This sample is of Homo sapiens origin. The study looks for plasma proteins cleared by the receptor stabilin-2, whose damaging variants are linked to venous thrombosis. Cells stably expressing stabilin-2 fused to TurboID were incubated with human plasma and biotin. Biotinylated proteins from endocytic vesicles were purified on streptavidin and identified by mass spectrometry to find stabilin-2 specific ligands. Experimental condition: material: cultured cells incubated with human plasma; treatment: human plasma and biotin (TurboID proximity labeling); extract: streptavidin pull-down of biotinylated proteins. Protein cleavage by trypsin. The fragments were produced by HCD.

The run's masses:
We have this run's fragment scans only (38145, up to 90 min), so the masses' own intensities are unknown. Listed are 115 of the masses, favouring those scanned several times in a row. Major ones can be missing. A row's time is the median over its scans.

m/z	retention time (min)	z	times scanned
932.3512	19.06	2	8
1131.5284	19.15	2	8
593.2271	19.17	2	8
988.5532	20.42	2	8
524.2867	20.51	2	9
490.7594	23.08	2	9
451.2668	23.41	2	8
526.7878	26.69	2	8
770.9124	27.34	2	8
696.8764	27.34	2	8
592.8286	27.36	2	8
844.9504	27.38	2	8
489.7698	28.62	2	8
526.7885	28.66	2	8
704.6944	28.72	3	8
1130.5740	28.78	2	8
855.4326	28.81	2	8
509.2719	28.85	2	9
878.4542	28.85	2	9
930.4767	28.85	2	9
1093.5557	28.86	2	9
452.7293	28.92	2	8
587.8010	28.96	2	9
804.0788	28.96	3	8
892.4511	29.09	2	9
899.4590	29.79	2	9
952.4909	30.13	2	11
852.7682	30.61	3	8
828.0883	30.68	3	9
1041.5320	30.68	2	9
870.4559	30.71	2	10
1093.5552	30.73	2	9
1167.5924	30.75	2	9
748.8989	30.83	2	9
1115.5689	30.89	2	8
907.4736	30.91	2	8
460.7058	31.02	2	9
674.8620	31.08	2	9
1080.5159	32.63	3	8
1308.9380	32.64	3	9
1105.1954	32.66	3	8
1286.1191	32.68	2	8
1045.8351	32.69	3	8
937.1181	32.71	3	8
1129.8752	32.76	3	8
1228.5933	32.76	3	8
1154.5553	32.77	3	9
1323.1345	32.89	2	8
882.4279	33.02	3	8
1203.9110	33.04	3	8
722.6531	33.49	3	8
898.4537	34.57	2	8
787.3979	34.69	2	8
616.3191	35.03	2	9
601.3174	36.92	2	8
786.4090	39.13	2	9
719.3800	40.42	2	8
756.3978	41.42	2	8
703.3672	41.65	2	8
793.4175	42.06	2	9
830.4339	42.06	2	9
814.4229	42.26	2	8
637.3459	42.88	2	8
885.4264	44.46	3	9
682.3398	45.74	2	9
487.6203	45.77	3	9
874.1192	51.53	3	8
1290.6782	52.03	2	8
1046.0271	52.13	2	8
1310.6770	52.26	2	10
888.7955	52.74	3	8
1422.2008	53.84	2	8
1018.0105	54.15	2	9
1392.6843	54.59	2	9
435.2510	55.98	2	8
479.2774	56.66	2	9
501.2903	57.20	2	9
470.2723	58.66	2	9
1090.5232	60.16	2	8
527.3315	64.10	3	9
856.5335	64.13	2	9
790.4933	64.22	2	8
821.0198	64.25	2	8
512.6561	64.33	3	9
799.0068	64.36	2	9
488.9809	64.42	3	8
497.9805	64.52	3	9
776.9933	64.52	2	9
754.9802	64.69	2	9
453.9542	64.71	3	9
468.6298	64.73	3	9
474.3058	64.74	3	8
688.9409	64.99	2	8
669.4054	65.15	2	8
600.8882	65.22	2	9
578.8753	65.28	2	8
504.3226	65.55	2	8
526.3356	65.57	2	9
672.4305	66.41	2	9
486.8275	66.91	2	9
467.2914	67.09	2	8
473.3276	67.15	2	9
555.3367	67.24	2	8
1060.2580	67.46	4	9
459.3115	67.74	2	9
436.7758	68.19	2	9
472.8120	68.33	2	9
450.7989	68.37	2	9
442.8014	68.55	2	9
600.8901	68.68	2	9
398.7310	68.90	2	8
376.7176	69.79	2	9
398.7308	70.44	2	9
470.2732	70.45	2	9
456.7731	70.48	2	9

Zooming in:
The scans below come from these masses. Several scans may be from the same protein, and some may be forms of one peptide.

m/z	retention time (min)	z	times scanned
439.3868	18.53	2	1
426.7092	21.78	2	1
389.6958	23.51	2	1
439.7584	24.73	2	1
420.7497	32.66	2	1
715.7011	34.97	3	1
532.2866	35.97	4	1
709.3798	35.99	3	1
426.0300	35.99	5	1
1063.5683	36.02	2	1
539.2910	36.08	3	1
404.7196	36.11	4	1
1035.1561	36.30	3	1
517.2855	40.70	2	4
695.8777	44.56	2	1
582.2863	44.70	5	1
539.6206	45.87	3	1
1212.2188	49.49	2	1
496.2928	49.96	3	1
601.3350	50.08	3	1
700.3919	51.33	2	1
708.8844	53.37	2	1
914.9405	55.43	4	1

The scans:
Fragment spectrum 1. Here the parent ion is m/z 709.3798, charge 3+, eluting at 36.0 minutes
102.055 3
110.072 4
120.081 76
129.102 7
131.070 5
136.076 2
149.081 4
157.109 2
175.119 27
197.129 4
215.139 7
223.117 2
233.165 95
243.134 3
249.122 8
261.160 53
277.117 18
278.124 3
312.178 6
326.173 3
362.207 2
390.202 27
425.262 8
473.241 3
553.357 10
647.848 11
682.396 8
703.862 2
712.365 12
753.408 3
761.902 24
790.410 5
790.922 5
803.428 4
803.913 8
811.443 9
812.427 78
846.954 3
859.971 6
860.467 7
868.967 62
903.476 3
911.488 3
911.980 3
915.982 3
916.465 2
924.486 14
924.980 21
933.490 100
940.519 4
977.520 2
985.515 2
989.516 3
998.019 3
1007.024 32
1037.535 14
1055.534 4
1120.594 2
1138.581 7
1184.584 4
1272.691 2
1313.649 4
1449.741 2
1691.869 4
Match: LFELTVERTPEEEKLHR
How sure: 99%
Also possible: -
Source protein: VIP36-like protein (LMAN2L, Q9H0V9)
Peak identities: 102.06 imm E, 110.07 imm H, 120.08 imm F, 157.11 y1-18, 175.12 y1, 197.13 int(LT-18), 215.14 int(LT), 233.17 a2, 243.13 int(EL), 249.12 int(FE-28), 261.16 b2, 277.12 int(FE), 312.18 y2, 362.21 a3, 390.20 b3, 425.26 y3, 553.36 y4, 647.85 y10^2+, 682.40 y5, 712.37 y11^2+, 761.90 y12^2+, 803.91 y13-17^2+, 811.44 y6, 812.43 y13^2+, 868.97 y14^2+, 924.49 y15-18^2+, 924.98 y15-17^2+, 933.49 y15^2+, 998.02 y16-18^2+, 1007.02 y16^2+, 1037.54 y8, 1138.58 y9

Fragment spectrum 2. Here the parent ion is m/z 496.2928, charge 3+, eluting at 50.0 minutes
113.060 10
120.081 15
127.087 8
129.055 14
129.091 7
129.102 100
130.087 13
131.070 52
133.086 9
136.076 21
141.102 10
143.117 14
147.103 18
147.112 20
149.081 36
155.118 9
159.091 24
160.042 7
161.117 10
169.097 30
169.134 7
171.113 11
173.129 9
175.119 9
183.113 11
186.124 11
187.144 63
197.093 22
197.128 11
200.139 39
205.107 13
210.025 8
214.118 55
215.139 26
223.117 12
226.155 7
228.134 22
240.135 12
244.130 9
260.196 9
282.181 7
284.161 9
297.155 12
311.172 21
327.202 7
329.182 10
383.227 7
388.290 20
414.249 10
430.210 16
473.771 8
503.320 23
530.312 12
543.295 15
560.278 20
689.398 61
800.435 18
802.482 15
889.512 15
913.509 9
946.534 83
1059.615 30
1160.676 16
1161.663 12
Match: VNLTLGSIWDKIK
How sure: 99%
Also possible: -
Source protein: Isoform 2 of Neutral alpha-glucosidase AB (GANAB, Q14697-2)
Peak identities: 129.10 y1-18, 130.09 y1-17, 147.11 y1, 159.09 imm W, 186.12 a2, 197.09 b2-17, 214.12 b2, 260.20 y2, 311.17 int(NLT-18), 327.20 b3, 329.18 int(NLT), 388.29 y3, 430.21 int(WDK), 473.77 y8^2+, 503.32 y4, 530.31 y9^2+, 543.30 int(IWDK), 689.40 y5, 802.48 y6, 889.51 y7, 946.53 y8, 1059.62 y9, 1160.68 y10

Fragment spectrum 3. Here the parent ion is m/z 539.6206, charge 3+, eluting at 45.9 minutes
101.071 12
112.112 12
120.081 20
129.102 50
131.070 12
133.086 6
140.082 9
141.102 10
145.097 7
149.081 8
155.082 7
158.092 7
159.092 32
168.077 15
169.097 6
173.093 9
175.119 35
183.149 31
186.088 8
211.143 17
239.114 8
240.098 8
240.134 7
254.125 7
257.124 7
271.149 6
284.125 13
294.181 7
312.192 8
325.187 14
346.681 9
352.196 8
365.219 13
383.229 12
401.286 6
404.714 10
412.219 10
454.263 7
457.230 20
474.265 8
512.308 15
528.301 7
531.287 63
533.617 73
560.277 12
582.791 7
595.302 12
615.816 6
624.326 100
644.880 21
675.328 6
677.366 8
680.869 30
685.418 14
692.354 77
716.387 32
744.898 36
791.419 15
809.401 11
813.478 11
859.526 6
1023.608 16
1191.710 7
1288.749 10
Match: QGALWNRVPC(+57.02)FLR
How sure: 99%
Also possible: -
Source protein: VIP36-like protein (LMAN2L, Q9H0V9)
Peak identities: 101.07 a1, 120.08 imm F, 158.09 a2, 159.09 imm W, 168.08 b2-18, 175.12 y1, 186.09 b2, 239.11 b3-18, 240.10 b3-17, 257.12 b3, 271.15 int(NR), 346.68 y5^2+, 352.20 b4-18, 404.71 b7-18^2+, 457.23 int(WNR), 474.27 y7^2+, 531.29 y8^2+, 533.62 parent-18^3+, 582.79 b10-18^2+, 595.30 y4, 615.82 y9-17^2+, 624.33 y9^2+, 675.33 y5-17, 680.87 y10^2+, 692.35 y5, 716.39 y11^2+, 744.90 y12^2+, 791.42 y6, 809.40 b7-17

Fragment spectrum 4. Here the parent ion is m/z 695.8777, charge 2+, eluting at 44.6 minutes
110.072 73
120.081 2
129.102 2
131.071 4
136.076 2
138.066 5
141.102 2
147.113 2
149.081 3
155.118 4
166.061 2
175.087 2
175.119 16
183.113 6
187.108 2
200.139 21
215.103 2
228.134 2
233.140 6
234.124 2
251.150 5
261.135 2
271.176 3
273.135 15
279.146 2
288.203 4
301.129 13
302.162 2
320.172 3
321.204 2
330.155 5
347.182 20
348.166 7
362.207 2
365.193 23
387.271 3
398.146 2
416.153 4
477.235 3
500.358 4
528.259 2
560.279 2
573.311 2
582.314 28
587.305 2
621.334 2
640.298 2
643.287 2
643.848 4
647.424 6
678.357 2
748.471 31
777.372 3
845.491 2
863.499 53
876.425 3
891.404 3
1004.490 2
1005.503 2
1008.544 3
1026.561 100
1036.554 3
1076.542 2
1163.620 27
Match: NLHYDTFLVIR
How sure: 99%
Also possible: -
Source protein: VIP36-like protein (LMAN2L, Q9H0V9)
Peak identities: 110.07 imm H, 120.08 imm F, 136.08 imm Y, 175.12 y1, 200.14 a2, 228.13 b2, 251.15 int(LH), 271.18 y2-17, 273.14 int(HY-28), 288.20 y2, 301.13 int(HY), 347.18 b3-18, 348.17 b3-17, 362.21 int(TFL), 365.19 b3, 387.27 y3, 416.15 int(HYD), 477.24 int(DTFL), 500.36 y4, 528.26 b4, 573.31 y9-18^2+, 582.31 y9^2+, 643.29 b5, 647.42 y5, 748.47 y6, 845.49 y7-18, 863.50 y7, 891.40 b7, 1004.49 b8, 1008.54 y8-18, 1026.56 y8, 1163.62 y9

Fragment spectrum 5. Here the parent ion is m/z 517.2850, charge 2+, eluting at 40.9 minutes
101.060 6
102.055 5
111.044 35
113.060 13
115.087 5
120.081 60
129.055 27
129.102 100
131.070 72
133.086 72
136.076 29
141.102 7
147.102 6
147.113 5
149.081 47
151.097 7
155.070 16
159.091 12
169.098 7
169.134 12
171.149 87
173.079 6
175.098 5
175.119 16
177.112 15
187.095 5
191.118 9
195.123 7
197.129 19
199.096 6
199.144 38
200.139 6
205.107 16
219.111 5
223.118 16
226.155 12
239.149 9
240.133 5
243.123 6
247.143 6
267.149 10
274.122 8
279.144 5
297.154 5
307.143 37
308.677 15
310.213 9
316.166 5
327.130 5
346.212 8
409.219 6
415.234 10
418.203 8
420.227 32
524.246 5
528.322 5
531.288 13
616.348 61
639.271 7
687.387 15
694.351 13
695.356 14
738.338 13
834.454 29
Match: not identified

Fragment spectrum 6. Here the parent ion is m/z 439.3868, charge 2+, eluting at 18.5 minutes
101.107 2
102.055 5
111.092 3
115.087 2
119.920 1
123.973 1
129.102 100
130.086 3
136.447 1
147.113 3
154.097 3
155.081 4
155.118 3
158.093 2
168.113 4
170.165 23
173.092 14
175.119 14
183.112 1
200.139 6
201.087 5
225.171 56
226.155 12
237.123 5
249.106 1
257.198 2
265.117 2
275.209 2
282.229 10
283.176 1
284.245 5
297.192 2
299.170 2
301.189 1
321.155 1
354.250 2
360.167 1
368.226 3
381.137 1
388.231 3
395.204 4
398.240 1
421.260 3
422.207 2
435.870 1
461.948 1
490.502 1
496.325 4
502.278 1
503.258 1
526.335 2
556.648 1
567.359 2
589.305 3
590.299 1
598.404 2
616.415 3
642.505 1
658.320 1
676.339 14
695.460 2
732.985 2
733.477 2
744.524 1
Match: no peptide assigned

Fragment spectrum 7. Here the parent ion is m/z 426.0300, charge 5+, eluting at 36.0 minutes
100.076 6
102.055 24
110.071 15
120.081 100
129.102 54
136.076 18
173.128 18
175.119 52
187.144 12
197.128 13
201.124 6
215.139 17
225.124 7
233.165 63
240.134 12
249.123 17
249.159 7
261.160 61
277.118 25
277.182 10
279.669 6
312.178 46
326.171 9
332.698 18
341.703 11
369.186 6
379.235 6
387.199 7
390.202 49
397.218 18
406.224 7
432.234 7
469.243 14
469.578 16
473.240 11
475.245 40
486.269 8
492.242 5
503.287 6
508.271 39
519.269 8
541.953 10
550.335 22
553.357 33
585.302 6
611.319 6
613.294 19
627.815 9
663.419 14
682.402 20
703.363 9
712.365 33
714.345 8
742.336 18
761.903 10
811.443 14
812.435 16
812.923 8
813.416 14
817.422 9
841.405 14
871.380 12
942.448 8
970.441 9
Same neutral mass as scan 1, at another charge and at about the same time. The peaks in common include that scan's b3, y1, y2, y4, y5, y6, y11^2+ and y12^2+.
Match: LFELTVERTPEEEKLHR
How sure: 99%
Also possible: -
Source protein: VIP36-like protein (LMAN2L, Q9H0V9)
Peak identities: 102.06 imm E, 110.07 imm H, 120.08 imm F, 173.13 int(TV-28), 175.12 y1, 187.14 int(LT-28), 197.13 int(LT-18), 201.12 int(TV), 215.14 int(LT), 233.17 a2, 249.12 int(FE-28), 261.16 b2, 277.12 int(FE), 277.18 y4^2+, 312.18 y2, 332.70 y5-18^2+, 341.70 y5^2+, 369.19 int(ERT-18), 387.20 int(ERT), 390.20 b3, 397.22 y6-18^2+, 406.22 y6^2+, 432.23 y10^3+, 475.25 y11^3+, 486.27 int(TVER), 503.29 b4, 508.27 y12^3+, 519.27 y8^2+, 541.95 y13^3+, 553.36 y4, 682.40 y5, 703.36 y11-18^2+, 712.37 y11^2+, 761.90 y12^2+, 811.44 y6

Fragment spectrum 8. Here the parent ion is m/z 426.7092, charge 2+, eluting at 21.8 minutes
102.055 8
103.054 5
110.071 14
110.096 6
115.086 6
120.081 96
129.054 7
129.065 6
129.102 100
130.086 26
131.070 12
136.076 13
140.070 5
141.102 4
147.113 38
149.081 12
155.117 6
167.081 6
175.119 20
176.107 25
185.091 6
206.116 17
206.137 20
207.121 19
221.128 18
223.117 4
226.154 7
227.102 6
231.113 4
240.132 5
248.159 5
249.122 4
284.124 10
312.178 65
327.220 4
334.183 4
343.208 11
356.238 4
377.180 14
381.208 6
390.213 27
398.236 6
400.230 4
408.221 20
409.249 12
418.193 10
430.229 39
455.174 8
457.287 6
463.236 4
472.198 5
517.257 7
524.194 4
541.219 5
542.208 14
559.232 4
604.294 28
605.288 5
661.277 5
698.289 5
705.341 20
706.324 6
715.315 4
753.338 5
Match: FTSSPGEK
How sure: 99%
Also possible: -
Source protein: Protein O-glucosyltransferase 2 (POGLUT2, Q6UW63)
Peak identities: 102.06 imm E, 120.08 imm F, 129.10 y1-18, 130.09 y1-17, 147.11 y1, 221.13 a2, 231.11 b2-18, 249.12 b2, 284.12 int(PGE), 418.19 parent-17^2+, 430.23 y4, 517.26 y5, 604.29 y6, 705.34 y7

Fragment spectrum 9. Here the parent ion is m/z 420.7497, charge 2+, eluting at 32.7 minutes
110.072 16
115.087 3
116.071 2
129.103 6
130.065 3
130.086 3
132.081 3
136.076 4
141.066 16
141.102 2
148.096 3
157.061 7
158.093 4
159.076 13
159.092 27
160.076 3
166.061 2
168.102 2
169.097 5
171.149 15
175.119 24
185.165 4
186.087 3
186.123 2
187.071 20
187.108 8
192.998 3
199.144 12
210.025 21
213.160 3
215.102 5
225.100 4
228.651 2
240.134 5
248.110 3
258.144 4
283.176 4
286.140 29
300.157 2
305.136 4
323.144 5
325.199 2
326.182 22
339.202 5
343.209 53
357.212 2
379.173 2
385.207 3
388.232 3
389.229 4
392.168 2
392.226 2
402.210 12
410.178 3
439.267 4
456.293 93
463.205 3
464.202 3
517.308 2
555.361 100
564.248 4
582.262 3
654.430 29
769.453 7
Match: ADVVLPAR
How sure: 99%
Also possible: -
Source protein: Protein O-glucosyltransferase 2 (POGLUT2, Q6UW63)
Peak identities: 141.10 int(PA-28), 158.09 y1-17, 159.08 a2, 169.10 int(PA), 171.15 int(VV-28), 175.12 y1, 185.17 int(VL-28), 187.07 b2, 187.11 int(DV-28), 199.14 int(VV), 213.16 int(VL), 215.10 int(DV), 228.65 y4^2+, 258.14 a3, 286.14 b3, 325.20 y3-18, 326.18 y3-17, 343.21 y3, 357.21 a4, 385.21 b4, 439.27 y4-17, 456.29 y4, 555.36 y5, 654.43 y6, 769.45 y7

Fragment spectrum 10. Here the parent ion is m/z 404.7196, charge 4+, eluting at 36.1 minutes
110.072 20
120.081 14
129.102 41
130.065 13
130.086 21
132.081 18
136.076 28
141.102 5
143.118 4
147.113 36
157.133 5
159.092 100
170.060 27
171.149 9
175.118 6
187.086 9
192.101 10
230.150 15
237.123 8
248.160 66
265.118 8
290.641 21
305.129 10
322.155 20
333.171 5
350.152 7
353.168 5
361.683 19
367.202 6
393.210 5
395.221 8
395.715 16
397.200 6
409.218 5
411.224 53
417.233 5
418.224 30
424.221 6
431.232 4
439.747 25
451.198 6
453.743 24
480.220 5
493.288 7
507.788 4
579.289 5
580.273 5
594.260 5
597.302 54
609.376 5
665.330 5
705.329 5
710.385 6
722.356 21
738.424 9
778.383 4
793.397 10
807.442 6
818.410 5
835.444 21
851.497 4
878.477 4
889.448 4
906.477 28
Match: KNLHGDGLAIWYTK
How sure: 99%
Also possible: -
Source protein: VIP36-like protein (LMAN2L, Q9H0V9)
Peak identities: 110.07 imm H, 129.10 y1-18, 130.09 y1-17, 136.08 imm Y, 147.11 y1, 159.09 imm W, 230.15 y2-18, 237.12 int(YT-28), 248.16 y2, 265.12 int(YT), 290.64 y4-17^2+, 322.16 int(WY-28), 333.17 b6^2+, 350.15 int(WY), 353.17 b7-17^2+, 361.68 b7^2+, 393.21 y3-18, 409.22 b8-18^2+, 411.22 y3, 418.22 b8^2+, 451.20 int(WYT), 453.74 b9^2+, 493.29 b4, 579.29 y4-18, 580.27 y4-17, 597.30 y4, 665.33 b6, 705.33 b7-17, 710.39 y5, 722.36 b7, 807.44 a8, 818.41 b8-17, 835.44 b8, 889.45 b9-17, 906.48 b9

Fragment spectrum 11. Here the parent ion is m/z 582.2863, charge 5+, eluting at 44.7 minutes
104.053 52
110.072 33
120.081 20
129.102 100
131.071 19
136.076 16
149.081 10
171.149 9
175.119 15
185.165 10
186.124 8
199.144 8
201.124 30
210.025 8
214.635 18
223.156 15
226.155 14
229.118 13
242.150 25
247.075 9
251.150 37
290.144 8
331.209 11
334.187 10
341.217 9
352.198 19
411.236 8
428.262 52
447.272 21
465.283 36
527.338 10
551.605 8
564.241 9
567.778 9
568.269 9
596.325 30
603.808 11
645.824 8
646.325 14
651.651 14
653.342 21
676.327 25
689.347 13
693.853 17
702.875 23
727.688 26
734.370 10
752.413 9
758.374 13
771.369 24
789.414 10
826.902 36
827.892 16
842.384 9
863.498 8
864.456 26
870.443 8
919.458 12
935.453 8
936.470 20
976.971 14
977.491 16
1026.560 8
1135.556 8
Match: HLTIMMDIDGKHEWRDC(+57.02)IEVPGVR
How sure: 99%
Also possible: -
Source protein: VIP36-like protein (LMAN2L, Q9H0V9)
Peak identities: 104.05 imm M, 110.07 imm H, 175.12 y1, 186.12 int(GK), 201.12 int(DI-28), 214.64 y4^2+, 223.16 a2, 229.12 int(DI), 247.08 int(MD), 251.15 b2, 331.21 y3, 334.19 b3-18, 352.20 b3, 411.24 y4-17, 428.26 y4, 447.27 b4-18, 465.28 b4, 551.61 y13^3+, 596.33 b5, 651.65 y16^3+, 689.35 y17^3+, 693.85 y11^2+, 727.69 y18^3+, 758.37 y12^2+, 771.37 y19^3+, 826.90 y13^2+, 842.38 b7, 919.46 y15^2+, 976.97 y16^2+

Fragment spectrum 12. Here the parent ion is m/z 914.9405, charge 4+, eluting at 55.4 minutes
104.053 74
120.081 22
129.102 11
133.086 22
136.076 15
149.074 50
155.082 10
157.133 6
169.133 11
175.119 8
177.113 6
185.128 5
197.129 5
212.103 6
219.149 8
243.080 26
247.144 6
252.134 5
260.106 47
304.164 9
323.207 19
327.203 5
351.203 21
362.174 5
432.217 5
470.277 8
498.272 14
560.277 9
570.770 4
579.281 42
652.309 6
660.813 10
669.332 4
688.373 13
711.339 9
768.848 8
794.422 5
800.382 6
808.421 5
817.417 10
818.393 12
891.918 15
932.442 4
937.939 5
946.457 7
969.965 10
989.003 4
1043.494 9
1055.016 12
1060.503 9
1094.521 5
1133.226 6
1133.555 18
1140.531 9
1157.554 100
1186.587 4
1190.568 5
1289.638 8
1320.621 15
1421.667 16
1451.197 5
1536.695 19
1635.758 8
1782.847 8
Match: MQPGPVFGNMDKFVGLGVFVDTYPNEEKQQER
How sure: 99%
Also possible: -
Source protein: VIP36-like protein (LMAN2L, Q9H0V9)
Peak identities: 104.05 imm M, 120.08 imm F, 136.08 imm Y, 155.08 int(PG), 169.13 int(PV-28), 175.12 y1, 197.13 int(PV), 212.10 int(PN), 219.15 int(VF-28), 243.08 b2-17, 247.14 int(VF), 252.13 int(PGP), 260.11 b2, 304.16 y2, 327.20 int(VGLG), 351.20 int(PGPV), 362.17 int(FVD), 432.22 y3, 498.27 int(PGPVF), 560.28 y4, 570.77 y9-17^2+, 579.28 y9^2+, 660.81 y10^2+, 688.37 y5, 711.34 y11^2+, 768.85 y12^2+, 800.38 y6-17, 817.42 y6, 818.39 y13^2+, 891.92 y14^2+, 932.44 y15-18^2+, 946.46 y7, 969.97 y16^2+, 1055.02 y18^2+, 1060.50 y8, 1133.23 y30^3+, 1133.56 y30^3+ isotope, 1140.53 y9-17, 1157.55 y9, 1320.62 y10, 1421.67 y11, 1536.70 y12, 1635.76 y13, 1782.85 y14

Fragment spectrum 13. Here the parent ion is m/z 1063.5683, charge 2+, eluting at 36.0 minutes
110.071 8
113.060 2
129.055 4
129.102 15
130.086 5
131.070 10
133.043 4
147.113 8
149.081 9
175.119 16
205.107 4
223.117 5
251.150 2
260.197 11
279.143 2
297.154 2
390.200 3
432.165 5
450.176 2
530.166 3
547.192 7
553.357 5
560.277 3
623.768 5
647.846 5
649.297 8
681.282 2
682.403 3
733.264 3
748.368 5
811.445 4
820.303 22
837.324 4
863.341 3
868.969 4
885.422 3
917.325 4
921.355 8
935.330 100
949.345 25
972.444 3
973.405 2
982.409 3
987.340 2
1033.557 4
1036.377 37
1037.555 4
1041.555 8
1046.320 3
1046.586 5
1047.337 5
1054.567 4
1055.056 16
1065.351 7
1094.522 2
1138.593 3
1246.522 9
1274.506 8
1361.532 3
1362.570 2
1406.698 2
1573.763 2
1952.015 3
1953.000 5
The same neutral mass as scan 1, in a different charge state and at about the same time. The peaks in common include that scan's y1, y4, y5, y6, y8, y9, y10^2+ and y14^2+.
Match: LFELTVERTPEEEKLHR
How sure: 99%
Also possible: -
Source protein: VIP36-like protein (LMAN2L, Q9H0V9)
Peak identities: 110.07 imm H, 175.12 y1, 390.20 b3, 553.36 y4, 647.85 y10^2+, 682.40 y5, 811.45 y6, 868.97 y14^2+, 1037.56 y8, 1054.57 parent-18^2+, 1055.06 parent-17^2+, 1138.59 y9, 1406.70 y11-17, 1573.76 b13, 1952.02 b16

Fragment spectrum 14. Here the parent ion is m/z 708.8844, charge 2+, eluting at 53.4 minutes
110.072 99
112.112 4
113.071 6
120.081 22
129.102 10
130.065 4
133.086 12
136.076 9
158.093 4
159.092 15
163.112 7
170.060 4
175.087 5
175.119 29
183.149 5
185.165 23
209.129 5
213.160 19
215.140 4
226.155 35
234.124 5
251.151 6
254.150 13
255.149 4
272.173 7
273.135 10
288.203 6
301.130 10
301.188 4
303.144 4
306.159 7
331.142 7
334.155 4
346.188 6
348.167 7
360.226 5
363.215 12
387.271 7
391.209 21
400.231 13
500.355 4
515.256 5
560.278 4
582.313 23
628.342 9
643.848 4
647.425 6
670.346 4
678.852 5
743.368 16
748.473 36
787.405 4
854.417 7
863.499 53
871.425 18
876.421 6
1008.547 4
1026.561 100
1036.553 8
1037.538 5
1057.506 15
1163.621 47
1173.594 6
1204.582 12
Against scan 4, this peptide measures about 26.01 Da heavier. Recurring here: that scan's y3, y4, y5, y6, y7, y8, y9 and y9^2+. Shifted by that mass: scan 4's b2 to 254.15, b3 to 391.21.
Match: (+26.02)-NLHYDTFLVIR
How sure: 85%
Also possible: -
Source protein: VIP36-like protein (LMAN2L, Q9H0V9)
Peak identities: 110.07 imm H, 113.07 a1, 120.08 imm F, 136.08 imm Y, 158.09 y1-17, 175.12 y1, 185.17 int(LV-28), 213.16 int(LV), 226.16 a2, 251.15 int(LH), 254.15 b2, 273.14 int(HY-28), 288.20 y2, 301.13 int(HY), 360.23 int(FLV), 363.22 a3, 387.27 y3, 391.21 b3, 500.36 y4, 582.31 y9^2+, 647.43 y5, 748.47 y6, 863.50 y7, 1008.55 y8-18, 1026.56 y8, 1163.62 y9

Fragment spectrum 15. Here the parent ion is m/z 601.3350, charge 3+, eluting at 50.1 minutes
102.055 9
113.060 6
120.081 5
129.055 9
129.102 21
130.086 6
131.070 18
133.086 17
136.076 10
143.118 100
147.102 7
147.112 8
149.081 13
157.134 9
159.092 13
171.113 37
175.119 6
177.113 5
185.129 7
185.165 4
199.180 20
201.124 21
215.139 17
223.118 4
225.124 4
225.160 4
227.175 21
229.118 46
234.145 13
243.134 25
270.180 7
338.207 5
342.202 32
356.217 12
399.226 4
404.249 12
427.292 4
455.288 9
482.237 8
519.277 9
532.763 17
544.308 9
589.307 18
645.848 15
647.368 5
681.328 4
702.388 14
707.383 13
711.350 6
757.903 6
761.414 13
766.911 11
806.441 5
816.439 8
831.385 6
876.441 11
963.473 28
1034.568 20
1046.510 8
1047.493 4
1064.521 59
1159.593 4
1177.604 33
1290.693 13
Match: GIVELLLTSDNKDGLSK
How sure: 99%
Also possible: -
Source protein: Beta-galactosidase-1-like protein 2 (GLB1L2, Q8IW92)
Peak identities: 102.06 imm E, 129.10 y1-18, 130.09 y1-17, 143.12 a2, 147.11 y1, 171.11 b2, 199.18 int(LL-28), 201.12 int(LS), 215.14 int(LT), 225.12 int(EL-18), 227.18 int(LL), 229.12 int(VE), 234.15 y2, 243.13 int(EL), 270.18 b3, 338.21 int(ELL-18), 342.20 int(IVE), 356.22 int(ELL), 399.23 b4, 404.25 y4, 455.29 int(IVEL), 482.24 y9^2+, 519.28 y5, 532.76 y10^2+, 589.31 y11^2+, 645.85 y12^2+, 647.37 y6, 702.39 y13^2+, 757.90 y14-18^2+, 761.41 y7, 766.91 y14^2+, 816.44 y15^2+, 876.44 y8, 963.47 y9, 1046.51 y10-18, 1047.49 y10-17, 1064.52 y10, 1159.59 y11-18, 1177.60 y11, 1290.69 y12

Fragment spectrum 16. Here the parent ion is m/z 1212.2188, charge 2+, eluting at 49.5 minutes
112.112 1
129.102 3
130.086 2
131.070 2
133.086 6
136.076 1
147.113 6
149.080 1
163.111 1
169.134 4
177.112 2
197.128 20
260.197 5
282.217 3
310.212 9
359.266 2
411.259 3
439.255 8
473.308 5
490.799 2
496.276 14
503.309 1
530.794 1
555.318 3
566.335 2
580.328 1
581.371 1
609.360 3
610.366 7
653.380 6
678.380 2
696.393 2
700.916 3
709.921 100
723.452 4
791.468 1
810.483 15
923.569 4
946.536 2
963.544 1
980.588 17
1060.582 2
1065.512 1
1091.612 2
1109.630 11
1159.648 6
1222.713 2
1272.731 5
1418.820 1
Match: no peptide assigned

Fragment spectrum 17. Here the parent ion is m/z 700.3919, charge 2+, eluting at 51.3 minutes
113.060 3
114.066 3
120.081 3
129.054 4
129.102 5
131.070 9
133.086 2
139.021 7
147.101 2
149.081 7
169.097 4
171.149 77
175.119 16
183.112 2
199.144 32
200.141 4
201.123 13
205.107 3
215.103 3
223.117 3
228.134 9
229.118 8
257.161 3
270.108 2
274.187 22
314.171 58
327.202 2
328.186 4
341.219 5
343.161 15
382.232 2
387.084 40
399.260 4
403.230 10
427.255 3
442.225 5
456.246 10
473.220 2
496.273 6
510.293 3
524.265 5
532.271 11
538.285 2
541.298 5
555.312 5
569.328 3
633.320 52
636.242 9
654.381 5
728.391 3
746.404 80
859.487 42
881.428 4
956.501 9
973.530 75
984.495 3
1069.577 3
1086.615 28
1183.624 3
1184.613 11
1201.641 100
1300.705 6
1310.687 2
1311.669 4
Match: VVDLNLLTEEVR
How sure: 99%
Also possible: -
Source protein: Platelet-derived growth factor C (PDGFC, Q9NRA1)
Peak identities: 171.15 a2, 175.12 y1, 199.14 b2, 200.14 int(LN-28), 201.12 int(DL-28), 215.10 int(VD), 228.13 int(LN), 229.12 int(DL), 257.16 y2-17, 274.19 y2, 314.17 b3, 328.19 int(VDL), 341.22 int(LNL), 343.16 int(DLN), 399.26 a4, 403.23 y3, 427.26 b4, 456.25 int(DLNL), 473.22 int(LTEE), 532.27 y4, 541.30 b5, 633.32 y5, 654.38 b6, 728.39 y6-18, 746.40 y6, 859.49 y7, 956.50 y8-17, 973.53 y8, 1086.62 y9, 1183.62 y10-18, 1184.61 y10-17, 1201.64 y10, 1300.71 y11

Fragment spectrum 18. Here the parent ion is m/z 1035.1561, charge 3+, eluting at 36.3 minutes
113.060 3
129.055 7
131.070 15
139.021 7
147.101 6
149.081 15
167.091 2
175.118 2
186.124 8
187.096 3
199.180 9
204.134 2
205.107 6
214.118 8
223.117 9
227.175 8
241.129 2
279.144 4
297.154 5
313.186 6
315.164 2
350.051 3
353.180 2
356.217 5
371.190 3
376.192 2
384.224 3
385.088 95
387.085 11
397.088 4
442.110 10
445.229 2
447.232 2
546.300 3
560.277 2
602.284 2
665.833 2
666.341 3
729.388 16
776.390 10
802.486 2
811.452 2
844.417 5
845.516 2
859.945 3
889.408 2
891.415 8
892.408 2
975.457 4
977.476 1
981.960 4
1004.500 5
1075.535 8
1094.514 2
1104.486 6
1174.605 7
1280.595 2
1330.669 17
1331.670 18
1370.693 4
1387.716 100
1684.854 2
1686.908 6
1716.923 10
Match: no reliable match

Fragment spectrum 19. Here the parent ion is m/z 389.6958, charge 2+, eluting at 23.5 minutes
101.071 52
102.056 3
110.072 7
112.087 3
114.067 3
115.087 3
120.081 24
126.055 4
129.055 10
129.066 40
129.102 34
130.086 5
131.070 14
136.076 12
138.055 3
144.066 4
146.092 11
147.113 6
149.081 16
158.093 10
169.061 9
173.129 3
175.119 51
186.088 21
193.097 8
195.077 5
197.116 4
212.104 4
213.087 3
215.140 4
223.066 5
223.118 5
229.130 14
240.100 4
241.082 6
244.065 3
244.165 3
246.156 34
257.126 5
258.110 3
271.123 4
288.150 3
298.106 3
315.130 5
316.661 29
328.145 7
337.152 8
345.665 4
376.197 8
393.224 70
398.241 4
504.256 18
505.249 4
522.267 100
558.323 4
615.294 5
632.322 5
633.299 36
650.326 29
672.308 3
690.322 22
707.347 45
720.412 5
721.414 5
Match: AGQEFAR
How sure: 99%
Also possible: -
Source protein: Protein O-glucosyltransferase 2 (POGLUT2, Q6UW63)
Peak identities: 101.07 a2, 102.06 imm E, 112.09 imm R-17, 120.08 imm F, 129.07 b2, 158.09 y1-17, 175.12 y1, 186.09 int(GQ), 229.13 a3, 240.10 b3-17, 246.16 y2, 257.13 b3, 258.11 int(QE), 315.13 int(GQE), 316.66 y5-18^2+, 345.67 y6-17^2+, 376.20 y3-17, 393.22 y3, 504.26 y4-18, 522.27 y4, 633.30 y5-17, 650.33 y5, 690.32 y6-17, 707.35 y6

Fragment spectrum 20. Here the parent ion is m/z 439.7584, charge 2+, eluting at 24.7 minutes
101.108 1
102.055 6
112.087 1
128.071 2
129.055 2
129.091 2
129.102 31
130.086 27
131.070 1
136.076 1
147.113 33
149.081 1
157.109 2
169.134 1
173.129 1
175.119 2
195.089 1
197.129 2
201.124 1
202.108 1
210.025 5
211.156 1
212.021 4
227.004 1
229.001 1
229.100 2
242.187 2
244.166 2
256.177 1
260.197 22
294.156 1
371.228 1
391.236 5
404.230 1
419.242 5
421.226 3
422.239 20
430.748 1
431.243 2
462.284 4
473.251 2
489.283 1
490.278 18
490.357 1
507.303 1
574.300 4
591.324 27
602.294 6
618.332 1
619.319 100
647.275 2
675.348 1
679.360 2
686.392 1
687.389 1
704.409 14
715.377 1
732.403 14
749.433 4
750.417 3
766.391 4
Match: RVYAEIK
How sure: 99%
Also possible: -
Source protein: Ephrin type-A receptor 8 (EPHA8, P29322)
Peak identities: 101.11 imm K, 102.06 imm E, 112.09 imm R-17, 129.10 y1-18, 130.09 y1-17, 136.08 imm Y, 147.11 y1, 242.19 y2-18, 256.18 b2, 260.20 y2, 371.23 y3-18, 419.24 b3, 431.24 parent-17^2+, 462.28 a4, 473.25 b4-17, 490.28 b4, 591.32 a5, 602.29 b5-17, 619.32 b5, 704.41 a6, 715.38 b6-17, 732.40 b6

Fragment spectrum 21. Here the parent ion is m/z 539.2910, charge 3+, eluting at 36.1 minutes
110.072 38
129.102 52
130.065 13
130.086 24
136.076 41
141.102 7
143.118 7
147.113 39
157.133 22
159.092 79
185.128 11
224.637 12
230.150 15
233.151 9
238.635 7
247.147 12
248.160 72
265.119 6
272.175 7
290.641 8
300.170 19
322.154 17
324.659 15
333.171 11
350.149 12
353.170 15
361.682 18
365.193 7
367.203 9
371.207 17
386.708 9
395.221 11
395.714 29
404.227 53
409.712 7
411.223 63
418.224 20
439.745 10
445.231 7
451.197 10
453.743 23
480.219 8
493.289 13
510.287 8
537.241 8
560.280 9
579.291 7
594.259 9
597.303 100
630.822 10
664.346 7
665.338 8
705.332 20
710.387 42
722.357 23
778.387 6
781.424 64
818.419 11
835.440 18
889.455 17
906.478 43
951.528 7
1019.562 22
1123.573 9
Same neutral mass as scan 10, in a different charge state and at about the same time. Shared peaks include that scan's b8^2+, b9, b9^2+, y1, y2, y3, y4 and y5.
Match: KNLHGDGLAIWYTK
How sure: 99%
Also possible: -
Source protein: VIP36-like protein (LMAN2L, Q9H0V9)
Peak identities: 110.07 imm H, 129.10 y1-18, 130.09 y1-17, 136.08 imm Y, 147.11 y1, 157.13 int(LA-28), 159.09 imm W, 185.13 int(LA), 230.15 y2-18, 238.64 b4-17^2+, 247.15 b4^2+, 248.16 y2, 265.12 int(YT), 272.18 int(IW-28), 290.64 y4-17^2+, 300.17 int(IW), 322.15 int(WY-28), 324.66 b6-17^2+, 333.17 b6^2+, 350.15 int(WY), 353.17 b7-17^2+, 361.68 b7^2+, 365.19 int(NLH), 371.21 int(AIW), 409.71 b8-17^2+, 411.22 y3, 418.22 b8^2+, 445.23 b9-17^2+, 451.20 int(WYT), 453.74 b9^2+, 493.29 b4, 510.29 b10^2+, 579.29 y4-18, 597.30 y4, 630.82 y11^2+, 665.34 b6, 705.33 b7-17, 710.39 y5, 722.36 b7, 781.42 y6, 818.42 b8-17, 835.44 b8, 889.46 b9-17, 906.48 b9, 951.53 y8, 1019.56 b10, 1123.57 y10

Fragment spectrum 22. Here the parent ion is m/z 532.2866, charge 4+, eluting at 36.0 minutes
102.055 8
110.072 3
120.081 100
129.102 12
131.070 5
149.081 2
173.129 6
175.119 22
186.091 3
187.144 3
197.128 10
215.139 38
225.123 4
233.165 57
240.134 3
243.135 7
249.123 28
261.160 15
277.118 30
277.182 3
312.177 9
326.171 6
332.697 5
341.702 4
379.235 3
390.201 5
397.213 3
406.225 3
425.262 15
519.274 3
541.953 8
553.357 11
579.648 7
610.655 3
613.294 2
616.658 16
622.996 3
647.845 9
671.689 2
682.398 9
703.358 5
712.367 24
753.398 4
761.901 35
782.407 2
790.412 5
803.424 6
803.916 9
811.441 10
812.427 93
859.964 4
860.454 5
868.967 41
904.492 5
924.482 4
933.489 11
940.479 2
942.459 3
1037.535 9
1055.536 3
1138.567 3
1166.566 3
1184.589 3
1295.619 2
The same neutral mass as scan 1, in a different charge state and at about the same time. Recurring here: that scan's y6, y8, y10^2+, y11^2+, y12^2+, y13^2+, y14^2+ and y15^2+.
Match: LFELTVERTPEEEKLHR
How sure: 99%
Also possible: -
Source protein: VIP36-like protein (LMAN2L, Q9H0V9)
Peak identities: 102.06 imm E, 110.07 imm H, 120.08 imm F, 175.12 y1, 187.14 int(LT-28), 197.13 int(LT-18), 215.14 int(LT), 225.12 int(EL-18), 233.17 a2, 243.14 int(EL), 249.12 int(FE-28), 261.16 b2, 277.12 int(FE), 277.18 y4^2+, 312.18 y2, 332.70 y5-18^2+, 341.70 y5^2+, 390.20 b3, 406.23 y6^2+, 425.26 y3, 519.27 y8^2+, 541.95 y13^3+, 553.36 y4, 579.65 y14^3+, 647.85 y10^2+, 671.69 y16^3+, 682.40 y5, 703.36 y11-18^2+, 712.37 y11^2+, 761.90 y12^2+, 803.42 y13-18^2+, 803.92 y13-17^2+, 811.44 y6, 812.43 y13^2+, 859.96 y14-18^2+, 860.45 y14-17^2+, 868.97 y14^2+, 924.48 y15-18^2+, 933.49 y15^2+, 940.48 y7, 1037.54 y8

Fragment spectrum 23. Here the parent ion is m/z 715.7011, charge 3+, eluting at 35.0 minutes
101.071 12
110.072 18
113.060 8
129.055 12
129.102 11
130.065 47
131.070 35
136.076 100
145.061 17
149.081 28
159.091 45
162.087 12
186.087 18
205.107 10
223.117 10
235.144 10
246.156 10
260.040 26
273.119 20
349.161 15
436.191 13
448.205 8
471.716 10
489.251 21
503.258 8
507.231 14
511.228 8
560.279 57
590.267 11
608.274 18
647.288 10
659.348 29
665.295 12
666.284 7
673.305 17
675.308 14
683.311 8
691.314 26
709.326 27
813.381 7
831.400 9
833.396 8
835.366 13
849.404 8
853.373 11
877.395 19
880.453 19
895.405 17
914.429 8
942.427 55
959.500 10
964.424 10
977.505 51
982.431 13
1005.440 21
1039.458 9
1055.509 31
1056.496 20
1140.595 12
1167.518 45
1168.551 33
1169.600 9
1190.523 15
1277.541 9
Match: VANREENEILPPDHLN(+0.98)GVK
How sure: 65%
Also possible: -
Source protein: 45 kDa calcium-binding protein (SDF4, Q9BRK5), if the peptide is right
Peak identities: 110.07 imm H, 129.10 y1-18, 471.72 b8^2+, 489.25 y9^2+, 813.38 b7, 880.45 y8, 914.43 a8, 942.43 b8, 959.50 y9-18, 977.51 y9, 1055.51 b9

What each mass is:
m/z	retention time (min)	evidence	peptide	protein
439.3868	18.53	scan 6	not assigned	-
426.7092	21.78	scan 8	FTSSPGEK	POGLUT2
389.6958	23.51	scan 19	AGQEFAR	POGLUT2
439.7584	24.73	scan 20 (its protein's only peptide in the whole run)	RVYAEIK	EPHA8 (rests on one peptide)
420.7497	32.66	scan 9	ADVVLPAR	POGLUT2
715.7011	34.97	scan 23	VANREENEILPPDHLN(+0.98)GVK (uncertain)	SDF4, if the peptide is right
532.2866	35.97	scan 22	LFELTVERTPEEEKLHR	LMAN2L
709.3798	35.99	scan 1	LFELTVERTPEEEKLHR	LMAN2L
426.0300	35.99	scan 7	LFELTVERTPEEEKLHR	LMAN2L
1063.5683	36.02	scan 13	LFELTVERTPEEEKLHR	LMAN2L
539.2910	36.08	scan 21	KNLHGDGLAIWYTK	LMAN2L
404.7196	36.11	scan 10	KNLHGDGLAIWYTK	LMAN2L
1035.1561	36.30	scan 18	not assigned	-
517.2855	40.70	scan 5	not assigned	-
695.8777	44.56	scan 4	NLHYDTFLVIR	LMAN2L
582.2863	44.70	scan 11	HLTIMMDIDGKHEWRDC(+57.02)IEVPGVR	LMAN2L
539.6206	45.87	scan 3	QGALWNRVPC(+57.02)FLR	LMAN2L
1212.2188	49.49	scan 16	not assigned	-
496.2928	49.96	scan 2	VNLTLGSIWDKIK	GANAB
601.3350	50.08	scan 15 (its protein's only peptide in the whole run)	GIVELLLTSDNKDGLSK	GLB1L2 (rests on one peptide)
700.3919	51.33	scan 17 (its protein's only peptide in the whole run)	VVDLNLLTEEVR	PDGFC (rests on one peptide)
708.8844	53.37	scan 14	(+26.02)-NLHYDTFLVIR	LMAN2L
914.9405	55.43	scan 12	MQPGPVFGNMDKFVGLGVFVDTYPNEEKQQER	LMAN2L

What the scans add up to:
- Scans 1, 3, 4, 7, 10, 11, 12, 13, 14, 21 and 22: 6 peptides of VIP36-like protein (LMAN2L, Q9H0V9). These scans cover residues 95-107, 123-136, 139-170, 206-216, 221-244 and 271-287 of its 348 residues.
- Scans 8, 9 and 19: 3 peptides of Protein O-glucosyltransferase 2 (POGLUT2, Q6UW63). These scans cover residues 41-48, 62-69 and 438-444 of its 502 residues.